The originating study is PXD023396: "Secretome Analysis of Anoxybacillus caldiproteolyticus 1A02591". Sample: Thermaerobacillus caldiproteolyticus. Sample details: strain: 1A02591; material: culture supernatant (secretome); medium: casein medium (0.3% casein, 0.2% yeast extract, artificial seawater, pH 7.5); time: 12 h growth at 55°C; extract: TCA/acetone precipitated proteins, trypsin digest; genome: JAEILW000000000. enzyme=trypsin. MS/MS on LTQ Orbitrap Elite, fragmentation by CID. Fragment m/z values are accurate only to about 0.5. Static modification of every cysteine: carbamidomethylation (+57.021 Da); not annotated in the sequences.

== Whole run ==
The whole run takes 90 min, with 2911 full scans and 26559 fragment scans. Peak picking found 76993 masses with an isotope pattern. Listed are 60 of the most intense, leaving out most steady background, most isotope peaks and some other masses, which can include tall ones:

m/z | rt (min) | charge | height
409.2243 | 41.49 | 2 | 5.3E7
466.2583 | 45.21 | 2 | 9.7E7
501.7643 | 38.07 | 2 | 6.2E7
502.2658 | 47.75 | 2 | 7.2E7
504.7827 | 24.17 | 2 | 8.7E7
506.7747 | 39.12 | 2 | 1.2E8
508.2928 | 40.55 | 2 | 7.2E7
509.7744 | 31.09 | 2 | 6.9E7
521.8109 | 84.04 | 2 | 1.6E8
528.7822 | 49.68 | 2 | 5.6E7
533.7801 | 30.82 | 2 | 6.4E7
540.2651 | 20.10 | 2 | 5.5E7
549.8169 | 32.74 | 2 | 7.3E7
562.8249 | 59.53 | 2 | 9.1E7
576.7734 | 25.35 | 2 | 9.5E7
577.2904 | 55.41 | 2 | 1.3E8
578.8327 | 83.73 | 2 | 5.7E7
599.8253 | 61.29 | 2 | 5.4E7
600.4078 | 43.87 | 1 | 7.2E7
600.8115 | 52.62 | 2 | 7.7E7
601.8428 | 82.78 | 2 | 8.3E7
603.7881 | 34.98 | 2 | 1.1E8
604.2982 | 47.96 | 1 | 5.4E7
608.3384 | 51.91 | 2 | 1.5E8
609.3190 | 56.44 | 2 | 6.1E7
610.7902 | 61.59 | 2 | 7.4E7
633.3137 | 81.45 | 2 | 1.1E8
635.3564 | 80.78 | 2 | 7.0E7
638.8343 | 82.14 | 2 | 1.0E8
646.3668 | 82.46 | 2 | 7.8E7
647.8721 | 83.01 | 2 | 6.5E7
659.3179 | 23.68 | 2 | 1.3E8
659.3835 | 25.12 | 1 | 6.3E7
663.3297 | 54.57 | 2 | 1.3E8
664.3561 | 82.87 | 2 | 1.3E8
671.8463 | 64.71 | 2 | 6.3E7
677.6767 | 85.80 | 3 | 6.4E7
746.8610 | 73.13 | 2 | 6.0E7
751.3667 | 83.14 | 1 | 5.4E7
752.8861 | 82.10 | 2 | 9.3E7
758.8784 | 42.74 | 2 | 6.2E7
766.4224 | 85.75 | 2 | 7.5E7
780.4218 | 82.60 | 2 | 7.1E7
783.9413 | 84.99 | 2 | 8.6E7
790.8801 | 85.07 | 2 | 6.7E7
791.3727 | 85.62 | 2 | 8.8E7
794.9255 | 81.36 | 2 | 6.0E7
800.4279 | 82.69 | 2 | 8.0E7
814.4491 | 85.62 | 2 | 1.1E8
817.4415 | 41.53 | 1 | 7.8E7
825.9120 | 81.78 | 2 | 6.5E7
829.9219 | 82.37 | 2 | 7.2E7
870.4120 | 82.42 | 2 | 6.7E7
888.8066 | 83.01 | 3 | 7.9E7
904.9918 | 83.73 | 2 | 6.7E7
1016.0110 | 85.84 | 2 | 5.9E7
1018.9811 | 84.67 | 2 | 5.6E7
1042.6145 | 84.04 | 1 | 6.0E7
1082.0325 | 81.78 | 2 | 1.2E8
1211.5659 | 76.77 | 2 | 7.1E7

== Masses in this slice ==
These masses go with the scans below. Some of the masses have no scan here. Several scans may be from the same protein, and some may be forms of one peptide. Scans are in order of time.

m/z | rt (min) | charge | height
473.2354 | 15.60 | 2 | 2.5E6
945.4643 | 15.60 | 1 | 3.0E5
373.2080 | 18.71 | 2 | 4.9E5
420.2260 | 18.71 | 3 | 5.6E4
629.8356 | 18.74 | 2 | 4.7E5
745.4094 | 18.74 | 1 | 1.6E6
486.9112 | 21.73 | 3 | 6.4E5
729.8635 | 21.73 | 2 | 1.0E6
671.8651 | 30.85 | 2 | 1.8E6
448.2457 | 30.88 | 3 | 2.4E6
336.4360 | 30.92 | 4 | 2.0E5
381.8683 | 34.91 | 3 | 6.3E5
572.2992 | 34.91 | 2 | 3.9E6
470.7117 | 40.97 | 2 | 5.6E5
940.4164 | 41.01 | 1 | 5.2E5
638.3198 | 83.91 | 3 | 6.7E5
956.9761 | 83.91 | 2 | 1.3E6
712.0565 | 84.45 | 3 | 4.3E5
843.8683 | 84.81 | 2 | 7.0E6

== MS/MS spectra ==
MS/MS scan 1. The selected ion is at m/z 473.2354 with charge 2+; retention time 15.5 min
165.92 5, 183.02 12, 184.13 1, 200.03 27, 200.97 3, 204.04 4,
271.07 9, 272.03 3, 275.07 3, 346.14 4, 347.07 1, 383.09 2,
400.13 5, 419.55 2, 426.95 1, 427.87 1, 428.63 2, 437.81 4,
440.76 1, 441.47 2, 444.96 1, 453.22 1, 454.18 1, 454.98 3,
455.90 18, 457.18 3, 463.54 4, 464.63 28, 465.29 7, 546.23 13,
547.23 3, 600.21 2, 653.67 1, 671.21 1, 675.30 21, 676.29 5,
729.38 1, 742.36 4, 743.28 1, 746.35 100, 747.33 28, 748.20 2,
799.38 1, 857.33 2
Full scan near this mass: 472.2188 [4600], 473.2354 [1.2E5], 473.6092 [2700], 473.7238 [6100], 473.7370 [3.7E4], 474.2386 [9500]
Explained peaks: 183.02 b2-NH3, 200.03 b2, 204.04 y2, 271.07 b3, 275.07 y3, 346.14 y4, 400.13 b4, 428.63 y9-H2O^2+, 437.81 y9^2+, 457.18 y5-H2O, 546.23 y6, 547.23 y6 isotope, 600.21 b6, 671.21 b7, 675.30 y7, 676.29 y7 isotope, 742.36 b8, 743.28 b8 isotope, 746.35 y8, 747.33 y8 isotope
Assignment: AQAEAEAAGK
Confidence: very strong
Could also be: n/a
Source protein: Isocitrate dehydrogenase [NADP] (HNR31_000536, A0A7V9Z4B3, Thermaerobacillus caldiproteolyticus)

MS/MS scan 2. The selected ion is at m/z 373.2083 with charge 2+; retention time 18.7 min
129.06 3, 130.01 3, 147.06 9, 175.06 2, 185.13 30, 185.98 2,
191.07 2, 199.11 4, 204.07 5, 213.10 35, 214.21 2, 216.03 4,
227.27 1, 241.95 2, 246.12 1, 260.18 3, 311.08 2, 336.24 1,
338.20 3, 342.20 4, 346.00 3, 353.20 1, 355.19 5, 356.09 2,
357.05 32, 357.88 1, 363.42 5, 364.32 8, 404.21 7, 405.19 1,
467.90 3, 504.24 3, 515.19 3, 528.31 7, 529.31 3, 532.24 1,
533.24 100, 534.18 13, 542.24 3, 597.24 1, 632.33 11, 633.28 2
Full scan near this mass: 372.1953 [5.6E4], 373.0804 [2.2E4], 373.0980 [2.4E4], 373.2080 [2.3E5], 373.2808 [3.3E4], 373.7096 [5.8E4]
Explained peaks: 129.06 y1-H2O, 130.01 y1-NH3, 147.06 y1, 185.13 a2, 204.07 y2, 213.10 b2, 342.20 b3, 364.32 parent-H2O^2+, 404.21 y4, 405.19 y4 isotope, 515.19 y5-H2O, 533.24 y5, 534.18 y5 isotope, 542.24 b5, 632.33 y6, 633.28 y6 isotope
Assignment: IVEAEGK
Confidence: very strong
Could also be: n/a
Source protein: Isocitrate dehydrogenase [NADP] (HNR31_000536, A0A7V9Z4B3, Thermaerobacillus caldiproteolyticus)

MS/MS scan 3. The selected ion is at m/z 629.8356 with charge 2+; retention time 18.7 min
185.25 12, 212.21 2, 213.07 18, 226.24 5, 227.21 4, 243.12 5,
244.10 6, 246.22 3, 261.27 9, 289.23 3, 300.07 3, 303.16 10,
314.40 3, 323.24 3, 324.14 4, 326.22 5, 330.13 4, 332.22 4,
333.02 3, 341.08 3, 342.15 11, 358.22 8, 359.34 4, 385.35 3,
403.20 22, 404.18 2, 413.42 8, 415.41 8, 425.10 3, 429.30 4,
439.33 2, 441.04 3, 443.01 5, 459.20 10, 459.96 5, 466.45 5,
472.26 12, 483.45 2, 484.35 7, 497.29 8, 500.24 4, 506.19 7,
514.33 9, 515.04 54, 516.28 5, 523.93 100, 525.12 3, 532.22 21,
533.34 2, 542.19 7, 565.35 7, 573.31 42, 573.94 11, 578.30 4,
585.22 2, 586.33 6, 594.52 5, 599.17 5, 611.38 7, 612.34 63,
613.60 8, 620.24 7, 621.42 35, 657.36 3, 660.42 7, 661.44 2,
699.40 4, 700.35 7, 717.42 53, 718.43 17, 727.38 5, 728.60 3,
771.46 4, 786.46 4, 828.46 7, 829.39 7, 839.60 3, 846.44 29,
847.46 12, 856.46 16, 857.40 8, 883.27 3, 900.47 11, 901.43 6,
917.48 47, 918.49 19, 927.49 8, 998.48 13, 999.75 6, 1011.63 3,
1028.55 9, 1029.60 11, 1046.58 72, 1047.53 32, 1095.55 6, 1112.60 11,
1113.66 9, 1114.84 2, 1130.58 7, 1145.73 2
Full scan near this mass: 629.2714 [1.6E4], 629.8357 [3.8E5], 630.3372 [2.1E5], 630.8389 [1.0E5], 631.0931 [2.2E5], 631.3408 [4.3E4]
Compared with scan 2, the neutral mass is about 513.25 Da heavier. The peaks in common include that scan's b2, b3 and b5. Moved by the same mass: scan 2's y1 to 660.42 (y6 here), y2 to 717.42 (y7 here), y4 to 917.48 (y9 here), y5 to 1046.58 (y10 here).
Explained peaks: 185.25 a2, 213.07 b2, 243.12 y2-H2O, 244.10 y2-NH3, 261.27 y2, 324.14 b3-H2O, 332.22 y3, 342.15 b3, 403.20 y4, 404.18 y4 isotope, 413.42 b4, 459.20 y9^2+, 514.33 a5, 523.93 y10^2+, 532.22 y5, 533.34 y5 isotope, 542.19 b5, 573.31 y11^2+, 660.42 y6, 661.44 y6 isotope, 700.35 y7-NH3, 717.42 y7, 718.43 y7 isotope, 727.38 b7, 846.44 y8, 847.46 y8 isotope, 856.46 b8, 857.40 b8 isotope, 900.47 y9-NH3, 901.43 y9-NH3 isotope, 917.48 y9, 918.49 y9 isotope, 927.49 b9, 998.48 b10, 1028.55 y10-H2O, 1046.58 y10, 1047.53 y10 isotope, 1095.55 b11-NH3, 1112.60 b11, 1113.66 b11 isotope
Assignment: IVEAEGKEAANK
Confidence: very strong
Could also be: n/a
Source protein: Isocitrate dehydrogenase [NADP] (HNR31_000536, A0A7V9Z4B3, Thermaerobacillus caldiproteolyticus)

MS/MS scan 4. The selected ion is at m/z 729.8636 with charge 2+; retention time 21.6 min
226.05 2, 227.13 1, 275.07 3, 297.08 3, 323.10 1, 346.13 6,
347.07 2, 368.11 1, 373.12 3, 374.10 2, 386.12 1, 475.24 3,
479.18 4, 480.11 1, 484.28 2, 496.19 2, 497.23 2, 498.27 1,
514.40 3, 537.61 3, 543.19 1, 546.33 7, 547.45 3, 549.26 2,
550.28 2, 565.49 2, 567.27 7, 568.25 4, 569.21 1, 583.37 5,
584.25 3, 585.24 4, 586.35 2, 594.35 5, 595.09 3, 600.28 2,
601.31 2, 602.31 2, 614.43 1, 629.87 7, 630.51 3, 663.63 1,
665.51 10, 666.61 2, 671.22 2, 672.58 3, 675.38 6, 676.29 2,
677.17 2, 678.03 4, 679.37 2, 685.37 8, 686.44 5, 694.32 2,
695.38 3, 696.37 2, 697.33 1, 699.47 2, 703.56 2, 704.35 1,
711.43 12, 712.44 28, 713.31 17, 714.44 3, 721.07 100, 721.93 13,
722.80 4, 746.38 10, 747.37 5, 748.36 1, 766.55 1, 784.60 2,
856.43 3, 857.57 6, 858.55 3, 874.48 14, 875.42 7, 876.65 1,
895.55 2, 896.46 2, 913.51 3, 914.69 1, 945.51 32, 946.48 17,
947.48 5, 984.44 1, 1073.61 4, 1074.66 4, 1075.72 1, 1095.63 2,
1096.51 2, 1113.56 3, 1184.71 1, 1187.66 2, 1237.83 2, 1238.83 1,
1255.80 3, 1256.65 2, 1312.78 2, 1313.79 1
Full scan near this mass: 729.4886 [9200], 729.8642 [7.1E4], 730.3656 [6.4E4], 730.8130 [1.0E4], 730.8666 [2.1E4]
Relative to scan 1, this peptide measures about 513.26 Da heavier. Recurring here: scan 1's y3, y4, y6, y7 and y8. Moved by the same mass: that scan's b4 to 913.51 (b9 here), b6 to 1113.56 (b11 here).
Explained peaks: 275.07 y3, 346.13 y4, 475.24 y5, 497.23 b5-NH3, 514.40 b5, 546.33 y6, 547.45 y6 isotope, 567.27 b6-H2O, 585.24 b6, 586.35 b6 isotope, 594.35 y12^2+, 629.87 y13^2+, 665.51 y14^2+, 675.38 y7, 676.29 y7 isotope, 685.37 a7, 695.38 b7-H2O, 721.07 parent-H2O^2+, 746.38 y8, 747.37 y8 isotope, 856.43 y9-H2O, 874.48 y9, 875.42 y9 isotope, 913.51 b9, 914.69 b9 isotope, 945.51 y10, 946.48 y10 isotope, 1073.61 y11, 1113.56 b11
Assignment: EAANKAQAEAEAAGK
Confidence: very strong
Could also be: n/a
Source protein: Isocitrate dehydrogenase [NADP] (HNR31_000536, A0A7V9Z4B3, Thermaerobacillus caldiproteolyticus)

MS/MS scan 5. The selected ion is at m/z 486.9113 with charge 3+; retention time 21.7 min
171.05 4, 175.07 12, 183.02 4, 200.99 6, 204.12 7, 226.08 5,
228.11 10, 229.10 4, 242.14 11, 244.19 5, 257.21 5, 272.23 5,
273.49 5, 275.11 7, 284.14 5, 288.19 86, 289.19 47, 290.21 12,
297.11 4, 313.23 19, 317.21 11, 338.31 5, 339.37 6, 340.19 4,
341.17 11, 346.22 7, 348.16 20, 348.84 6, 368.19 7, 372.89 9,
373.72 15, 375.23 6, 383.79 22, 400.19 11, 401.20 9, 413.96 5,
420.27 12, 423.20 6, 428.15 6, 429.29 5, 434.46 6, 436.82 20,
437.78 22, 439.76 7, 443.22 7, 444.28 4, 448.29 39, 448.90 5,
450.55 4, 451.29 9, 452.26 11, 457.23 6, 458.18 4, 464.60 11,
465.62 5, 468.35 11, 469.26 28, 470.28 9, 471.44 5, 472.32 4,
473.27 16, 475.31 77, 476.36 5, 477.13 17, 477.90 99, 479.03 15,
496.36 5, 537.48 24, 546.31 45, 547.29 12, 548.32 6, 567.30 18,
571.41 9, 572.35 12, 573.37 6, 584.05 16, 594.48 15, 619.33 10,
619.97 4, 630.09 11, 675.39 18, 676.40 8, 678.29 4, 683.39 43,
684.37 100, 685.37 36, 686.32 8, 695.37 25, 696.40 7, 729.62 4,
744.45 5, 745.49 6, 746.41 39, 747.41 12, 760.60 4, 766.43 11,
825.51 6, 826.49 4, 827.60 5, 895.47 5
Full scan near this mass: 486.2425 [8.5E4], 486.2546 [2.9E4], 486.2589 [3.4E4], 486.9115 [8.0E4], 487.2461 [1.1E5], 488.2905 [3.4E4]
Same neutral mass as scan 4, in a different charge state and at about the same time. Shared peaks include scan 4's y3, y4, y5, y6, y7, y8, y12^2+ and y13^2+.
Explained peaks: 200.99 b2, 204.12 y2, 244.19 a3, 272.23 b3, 275.11 y3, 338.31 y7^2+, 346.22 y4, 373.72 y8^2+, 437.78 y9^2+, 448.29 b9-H2O^2+, 473.27 y10^2+, 475.31 y5, 476.36 y5 isotope, 537.48 y11^2+, 546.31 y6, 547.29 y6 isotope, 567.30 b6-H2O, 584.05 b12-H2O^2+, 594.48 y12^2+, 630.09 y13^2+, 675.39 y7, 676.40 y7 isotope, 746.41 y8, 747.41 y8 isotope, 766.43 b8-H2O
Assignment: EAANKAQAEAEAAGK
Confidence: very strong
Could also be: n/a
Source protein: Isocitrate dehydrogenase [NADP] (HNR31_000536, A0A7V9Z4B3, Thermaerobacillus caldiproteolyticus)

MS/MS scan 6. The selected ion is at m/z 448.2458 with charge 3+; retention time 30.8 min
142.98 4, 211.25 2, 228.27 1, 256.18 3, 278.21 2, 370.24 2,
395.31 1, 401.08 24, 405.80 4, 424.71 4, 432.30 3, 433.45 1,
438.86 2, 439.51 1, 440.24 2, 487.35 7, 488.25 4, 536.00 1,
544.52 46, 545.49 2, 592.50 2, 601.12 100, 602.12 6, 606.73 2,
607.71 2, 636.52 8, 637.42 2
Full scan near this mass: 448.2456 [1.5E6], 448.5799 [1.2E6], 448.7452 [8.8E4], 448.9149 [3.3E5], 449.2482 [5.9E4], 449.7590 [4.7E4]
Explained peaks: 142.98 b2, 256.18 b3, 401.08 y10^3+, 405.80 y7^2+, 424.71 y11^3+, 487.35 y8^2+, 544.52 y9^2+, 601.12 y10^2+, 636.52 y11^2+
Assignment: AAINYAIEHGRK
Confidence: strong
Could also be: n/a
Source protein: Isocitrate dehydrogenase [NADP] (HNR31_000536, A0A7V9Z4B3, Thermaerobacillus caldiproteolyticus)

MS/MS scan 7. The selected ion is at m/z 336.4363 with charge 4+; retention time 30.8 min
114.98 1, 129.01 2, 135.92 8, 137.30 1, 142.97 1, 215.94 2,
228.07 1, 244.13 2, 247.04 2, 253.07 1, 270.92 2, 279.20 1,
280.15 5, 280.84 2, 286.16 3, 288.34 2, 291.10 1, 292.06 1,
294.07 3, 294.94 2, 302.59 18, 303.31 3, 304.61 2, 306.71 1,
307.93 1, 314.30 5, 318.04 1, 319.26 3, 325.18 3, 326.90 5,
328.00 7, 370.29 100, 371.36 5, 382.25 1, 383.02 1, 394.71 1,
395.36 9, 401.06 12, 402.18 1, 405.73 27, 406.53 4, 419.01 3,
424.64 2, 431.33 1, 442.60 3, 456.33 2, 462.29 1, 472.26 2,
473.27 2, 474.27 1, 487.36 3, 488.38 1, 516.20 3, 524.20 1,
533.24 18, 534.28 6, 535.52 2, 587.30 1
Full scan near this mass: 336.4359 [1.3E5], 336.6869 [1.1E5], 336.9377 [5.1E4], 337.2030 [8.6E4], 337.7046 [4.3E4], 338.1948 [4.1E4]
Same neutral mass as scan 6, in a different charge state and at about the same time. Recurring here: that scan's y7^2+, y8^2+ and y10^3+.
Explained peaks: 135.92 Imm-Y, 302.59 b6^2+, 303.31 y2, 370.29 b4 or y6^2+, 401.06 y10^3+, 405.73 y7^2+, 487.36 y8^2+, 533.24 b5, 534.28 b5 isotope
Assignment: AAINYAIEHGRK
Confidence: strong
Could also be: n/a
Source protein: Isocitrate dehydrogenase [NADP] (HNR31_000536, A0A7V9Z4B3, Thermaerobacillus caldiproteolyticus)

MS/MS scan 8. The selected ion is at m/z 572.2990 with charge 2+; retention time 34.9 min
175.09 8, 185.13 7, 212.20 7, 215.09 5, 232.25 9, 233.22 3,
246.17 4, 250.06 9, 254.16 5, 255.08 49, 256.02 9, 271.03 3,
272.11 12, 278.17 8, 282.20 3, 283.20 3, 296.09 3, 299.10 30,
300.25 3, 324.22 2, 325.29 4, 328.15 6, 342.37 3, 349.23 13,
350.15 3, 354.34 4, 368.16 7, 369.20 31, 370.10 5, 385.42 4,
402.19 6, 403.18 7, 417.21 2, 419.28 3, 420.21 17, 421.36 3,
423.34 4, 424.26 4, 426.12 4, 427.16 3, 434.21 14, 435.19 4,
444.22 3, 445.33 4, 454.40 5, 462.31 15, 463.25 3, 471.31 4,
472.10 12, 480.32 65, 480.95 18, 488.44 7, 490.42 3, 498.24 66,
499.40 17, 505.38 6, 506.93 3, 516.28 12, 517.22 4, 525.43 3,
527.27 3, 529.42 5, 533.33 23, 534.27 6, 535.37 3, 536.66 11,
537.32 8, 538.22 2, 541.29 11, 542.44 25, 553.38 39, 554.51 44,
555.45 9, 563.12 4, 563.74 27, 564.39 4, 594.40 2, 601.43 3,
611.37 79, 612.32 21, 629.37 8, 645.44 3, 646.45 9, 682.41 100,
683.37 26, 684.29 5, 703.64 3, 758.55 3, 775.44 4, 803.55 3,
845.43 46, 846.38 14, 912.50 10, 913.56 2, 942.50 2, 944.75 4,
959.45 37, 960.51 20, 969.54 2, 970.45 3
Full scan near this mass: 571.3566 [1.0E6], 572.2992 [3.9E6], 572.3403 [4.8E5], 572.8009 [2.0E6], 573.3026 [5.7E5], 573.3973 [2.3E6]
Explained peaks: 175.09 y1, 185.13 b2, 215.09 y2-NH3, 232.25 y2, 282.20 b3-NH3, 299.10 b3, 369.20 y3, 370.10 y3 isotope, 434.21 a4, 444.22 b4-H2O, 462.31 b4, 463.25 b4 isotope, 480.32 y8^2+, 498.24 y4, 499.40 y4 isotope, 516.28 b5-NH3, 517.22 b5-NH3 isotope, 533.33 b5, 534.27 b5 isotope, 611.37 y5, 612.32 y5 isotope, 629.37 b6-NH3, 646.45 b6, 682.41 y6, 683.37 y6 isotope, 775.44 b7, 845.43 y7, 846.38 y7 isotope, 912.50 b8, 913.56 b8 isotope, 959.45 y8, 960.51 y8 isotope, 969.54 b9
Assignment: AINYAIEHGR
Confidence: very strong
Could also be: n/a
Source protein: Isocitrate dehydrogenase [NADP] (HNR31_000536, A0A7V9Z4B3, Thermaerobacillus caldiproteolyticus)

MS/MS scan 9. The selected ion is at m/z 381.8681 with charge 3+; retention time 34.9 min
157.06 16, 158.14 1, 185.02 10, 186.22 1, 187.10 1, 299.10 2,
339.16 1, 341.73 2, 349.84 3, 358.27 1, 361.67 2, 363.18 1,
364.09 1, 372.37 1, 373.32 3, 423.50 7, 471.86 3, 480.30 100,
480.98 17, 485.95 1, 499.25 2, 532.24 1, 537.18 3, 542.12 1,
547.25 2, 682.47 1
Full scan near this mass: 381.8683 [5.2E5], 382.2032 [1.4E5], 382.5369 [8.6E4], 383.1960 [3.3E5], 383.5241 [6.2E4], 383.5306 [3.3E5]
Explained peaks: 157.06 a2 or y1-H2O, 185.02 b2, 423.50 y7^2+, 480.30 y8^2+, 537.18 y9^2+
Assignment: AINYAIEHGR
Confidence: moderate
Could also be: n/a
Source protein: Isocitrate dehydrogenase [NADP] (HNR31_000536, A0A7V9Z4B3, Thermaerobacillus caldiproteolyticus), if the peptide is right

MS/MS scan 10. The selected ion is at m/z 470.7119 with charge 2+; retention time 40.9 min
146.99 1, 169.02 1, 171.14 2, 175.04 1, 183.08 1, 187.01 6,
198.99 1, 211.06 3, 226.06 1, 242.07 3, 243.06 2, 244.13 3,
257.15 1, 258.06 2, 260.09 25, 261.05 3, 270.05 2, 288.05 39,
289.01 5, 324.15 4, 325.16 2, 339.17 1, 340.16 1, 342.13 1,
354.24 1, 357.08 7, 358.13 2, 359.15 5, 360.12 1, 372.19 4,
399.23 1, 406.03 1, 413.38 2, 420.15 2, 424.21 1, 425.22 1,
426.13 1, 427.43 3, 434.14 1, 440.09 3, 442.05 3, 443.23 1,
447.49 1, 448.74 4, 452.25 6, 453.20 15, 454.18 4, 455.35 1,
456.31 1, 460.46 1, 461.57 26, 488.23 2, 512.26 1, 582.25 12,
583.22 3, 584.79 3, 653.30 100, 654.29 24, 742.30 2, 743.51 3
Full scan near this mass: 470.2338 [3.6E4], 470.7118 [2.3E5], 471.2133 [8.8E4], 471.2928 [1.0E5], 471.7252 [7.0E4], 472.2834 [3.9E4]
Explained peaks: 260.09 a2, 270.05 b2-H2O, 288.05 b2, 359.15 b3, 360.12 b3 isotope, 420.15 y6^2+, 453.20 y3, 454.18 y3 isotope, 461.57 parent-H2O^2+, 582.25 y4, 583.22 y4 isotope, 653.30 y5, 654.29 y5 isotope
Assignment: TWAEYDR
Confidence: very strong
Could also be: n/a
Source protein: Isocitrate dehydrogenase [NADP] (HNR31_000536, A0A7V9Z4B3, Thermaerobacillus caldiproteolyticus)

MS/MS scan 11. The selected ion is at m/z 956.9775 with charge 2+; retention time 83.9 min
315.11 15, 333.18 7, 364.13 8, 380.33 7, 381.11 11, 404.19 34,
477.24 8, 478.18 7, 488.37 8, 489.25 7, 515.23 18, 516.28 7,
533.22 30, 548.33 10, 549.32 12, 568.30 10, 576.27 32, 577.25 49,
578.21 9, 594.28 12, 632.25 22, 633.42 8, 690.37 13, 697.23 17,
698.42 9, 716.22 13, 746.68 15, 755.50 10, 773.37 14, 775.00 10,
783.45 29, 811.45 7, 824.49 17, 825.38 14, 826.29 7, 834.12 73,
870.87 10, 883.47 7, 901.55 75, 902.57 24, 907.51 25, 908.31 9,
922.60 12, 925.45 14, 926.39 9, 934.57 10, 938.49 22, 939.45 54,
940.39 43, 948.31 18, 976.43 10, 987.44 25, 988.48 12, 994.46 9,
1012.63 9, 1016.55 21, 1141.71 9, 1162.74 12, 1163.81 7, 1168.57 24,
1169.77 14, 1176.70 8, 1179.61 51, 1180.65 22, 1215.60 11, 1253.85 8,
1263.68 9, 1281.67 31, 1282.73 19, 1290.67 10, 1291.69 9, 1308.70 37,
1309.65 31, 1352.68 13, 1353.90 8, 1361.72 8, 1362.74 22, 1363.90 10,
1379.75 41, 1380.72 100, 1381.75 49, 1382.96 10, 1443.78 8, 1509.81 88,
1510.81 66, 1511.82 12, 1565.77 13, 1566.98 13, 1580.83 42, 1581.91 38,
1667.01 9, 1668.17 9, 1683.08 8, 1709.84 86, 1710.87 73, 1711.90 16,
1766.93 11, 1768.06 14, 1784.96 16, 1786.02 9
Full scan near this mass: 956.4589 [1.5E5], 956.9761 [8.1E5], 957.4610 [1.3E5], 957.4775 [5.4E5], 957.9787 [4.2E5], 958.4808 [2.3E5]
Compared with scan 2, this peptide measures about 1167.54 Da heavier. The peaks in common include that scan's y4, y5 and y6. Shifted by that mass: that scan's b2 to 1380.72 (b11 here), b3 to 1509.81 (b12 here), b5 to 1709.84 (b14 here).
Explained peaks: 333.18 y3, 404.19 y4, 515.23 y5-H2O, 533.22 y5, 632.25 y6, 633.42 y6 isotope, 690.37 y12^2+, 783.45 y13^2+, 834.12 y14^2+, 883.47 y8-H2O, 901.55 y8, 902.57 y8 isotope, 907.51 y15^2+, 994.46 b8-H2O, 1016.55 y9, 1168.57 b9, 1169.77 b9 isotope, 1179.61 y10, 1180.65 y10 isotope, 1263.68 b10-H2O, 1281.67 b10, 1282.73 b10 isotope, 1290.67 y11-H2O, 1308.70 y11, 1309.65 y11 isotope, 1352.68 a11, 1361.72 y12-H2O, 1362.74 b11-H2O, 1363.90 b11-H2O isotope, 1379.75 y12, 1380.72 b11, 1381.75 b11 isotope, 1509.81 b12, 1510.81 b12 isotope, 1565.77 y13, 1580.83 b13, 1581.91 b13 isotope, 1709.84 b14, 1710.87 b14 isotope, 1766.93 b15, 1768.06 b15 isotope
Assignment: VFTWAEYDRIVEAEGK
Confidence: very strong
Could also be: n/a
Source protein: Isocitrate dehydrogenase [NADP] (HNR31_000536, A0A7V9Z4B3, Thermaerobacillus caldiproteolyticus)

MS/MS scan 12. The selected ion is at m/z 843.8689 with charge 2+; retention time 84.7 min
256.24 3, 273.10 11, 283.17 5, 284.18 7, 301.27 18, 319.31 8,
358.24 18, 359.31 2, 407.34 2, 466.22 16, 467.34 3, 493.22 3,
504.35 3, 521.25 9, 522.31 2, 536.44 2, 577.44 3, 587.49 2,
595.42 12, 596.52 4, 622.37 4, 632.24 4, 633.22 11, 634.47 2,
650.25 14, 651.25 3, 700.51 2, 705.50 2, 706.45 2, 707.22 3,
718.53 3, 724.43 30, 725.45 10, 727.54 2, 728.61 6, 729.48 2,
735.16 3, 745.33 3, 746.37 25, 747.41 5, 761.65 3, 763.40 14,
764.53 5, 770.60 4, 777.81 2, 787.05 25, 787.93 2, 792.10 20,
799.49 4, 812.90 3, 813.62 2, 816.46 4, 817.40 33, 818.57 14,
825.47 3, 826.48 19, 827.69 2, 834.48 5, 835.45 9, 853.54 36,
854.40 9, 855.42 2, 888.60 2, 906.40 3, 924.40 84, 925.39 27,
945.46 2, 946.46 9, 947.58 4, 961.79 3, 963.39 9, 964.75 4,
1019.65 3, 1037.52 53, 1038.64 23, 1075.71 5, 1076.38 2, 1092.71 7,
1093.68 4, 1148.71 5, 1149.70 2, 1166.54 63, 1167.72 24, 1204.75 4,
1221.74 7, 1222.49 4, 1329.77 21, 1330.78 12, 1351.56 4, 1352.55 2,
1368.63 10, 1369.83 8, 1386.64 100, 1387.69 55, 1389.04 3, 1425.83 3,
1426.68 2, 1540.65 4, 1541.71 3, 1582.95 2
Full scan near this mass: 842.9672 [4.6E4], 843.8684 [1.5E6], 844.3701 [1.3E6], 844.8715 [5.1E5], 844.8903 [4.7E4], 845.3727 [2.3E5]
Explained peaks: 273.10 a2, 283.17 b2-H2O, 284.18 b2-NH3, 301.27 b2, 319.31 y3, 358.24 b3, 359.31 b3 isotope, 466.22 y4, 467.34 y4 isotope, 493.22 a4, 504.35 b4-NH3, 521.25 b4, 522.31 b4 isotope, 577.44 y5-H2O, 595.42 y5, 596.52 y5 isotope, 622.37 a5, 632.24 b5-H2O, 633.22 b5-NH3, 650.25 b5, 651.25 b5 isotope, 706.45 y6-H2O, 724.43 y6, 725.45 y6 isotope, 745.33 b6-H2O, 746.37 b6-NH3, 747.41 b6-NH3 isotope, 763.40 b6, 764.53 b6 isotope, 787.05 y13^2+, 816.46 b7-H2O, 817.40 b7-NH3, 818.57 b7-NH3 isotope, 834.48 b7, 853.54 y7, 854.40 y7 isotope, 906.40 y8-H2O, 924.40 y8, 925.39 y8 isotope, 945.46 b8-H2O, 946.46 b8-NH3, 947.58 b8-NH3 isotope, 963.39 b8, 1019.65 y9-H2O, 1037.52 y9, 1038.64 y9 isotope, 1092.71 b9, 1093.68 b9 isotope, 1166.54 y10, 1167.72 y10 isotope, 1221.74 b10, 1329.77 y11, 1330.78 y11 isotope, 1351.56 b11-NH3, 1352.55 b11-NH3 isotope, 1368.63 b11, 1369.83 b11 isotope, 1386.64 y12, 1387.69 y12 isotope, 1425.83 b12, 1426.68 b12 isotope, 1540.65 b13, 1541.71 b13 isotope
Assignment: NWGYELAEEEFGDK
Confidence: very strong
Could also be: n/a
Source protein: Isocitrate dehydrogenase [NADP] (HNR31_000536, A0A7V9Z4B3, Thermaerobacillus caldiproteolyticus)

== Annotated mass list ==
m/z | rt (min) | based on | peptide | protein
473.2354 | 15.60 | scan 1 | AQAEAEAAGK | Isocitrate dehydrogenase [NADP] (A0A7V9Z4B3)
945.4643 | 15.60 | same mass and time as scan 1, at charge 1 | AQAEAEAAGK | Isocitrate dehydrogenase [NADP] (A0A7V9Z4B3)
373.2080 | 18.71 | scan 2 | IVEAEGK | Isocitrate dehydrogenase [NADP] (A0A7V9Z4B3)
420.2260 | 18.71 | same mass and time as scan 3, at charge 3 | IVEAEGKEAANK | Isocitrate dehydrogenase [NADP] (A0A7V9Z4B3)
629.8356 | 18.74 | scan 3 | IVEAEGKEAANK | Isocitrate dehydrogenase [NADP] (A0A7V9Z4B3)
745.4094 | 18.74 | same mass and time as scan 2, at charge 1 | IVEAEGK | Isocitrate dehydrogenase [NADP] (A0A7V9Z4B3)
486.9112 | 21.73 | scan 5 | EAANKAQAEAEAAGK | Isocitrate dehydrogenase [NADP] (A0A7V9Z4B3)
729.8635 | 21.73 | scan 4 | EAANKAQAEAEAAGK | Isocitrate dehydrogenase [NADP] (A0A7V9Z4B3)
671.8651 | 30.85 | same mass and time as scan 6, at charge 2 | AAINYAIEHGRK | Isocitrate dehydrogenase [NADP] (A0A7V9Z4B3)
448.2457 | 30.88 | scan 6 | AAINYAIEHGRK | Isocitrate dehydrogenase [NADP] (A0A7V9Z4B3)
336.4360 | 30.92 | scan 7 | AAINYAIEHGRK | Isocitrate dehydrogenase [NADP] (A0A7V9Z4B3)
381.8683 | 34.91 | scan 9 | AINYAIEHGR (uncertain) | Isocitrate dehydrogenase [NADP] (A0A7V9Z4B3), if the peptide is right
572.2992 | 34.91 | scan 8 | AINYAIEHGR | Isocitrate dehydrogenase [NADP] (A0A7V9Z4B3)
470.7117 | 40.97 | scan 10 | TWAEYDR | Isocitrate dehydrogenase [NADP] (A0A7V9Z4B3)
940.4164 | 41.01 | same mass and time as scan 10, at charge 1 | TWAEYDR | Isocitrate dehydrogenase [NADP] (A0A7V9Z4B3)
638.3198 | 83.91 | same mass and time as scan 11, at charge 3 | VFTWAEYDRIVEAEGK | Isocitrate dehydrogenase [NADP] (A0A7V9Z4B3)
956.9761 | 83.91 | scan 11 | VFTWAEYDRIVEAEGK | Isocitrate dehydrogenase [NADP] (A0A7V9Z4B3)
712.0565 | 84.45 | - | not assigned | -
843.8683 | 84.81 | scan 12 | NWGYELAEEEFGDK | Isocitrate dehydrogenase [NADP] (A0A7V9Z4B3)

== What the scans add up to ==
- Scans 1, 2, 3, 4, 5, 6, 7, 8, 10, 11 and 12: 9 peptides of Isocitrate dehydrogenase [NADP] (HNR31_000536, A0A7V9Z4B3, Thermaerobacillus caldiproteolyticus). These scans cover residues 203-214 and 234-278 of its 424 residues. Scan 9 may belong here too.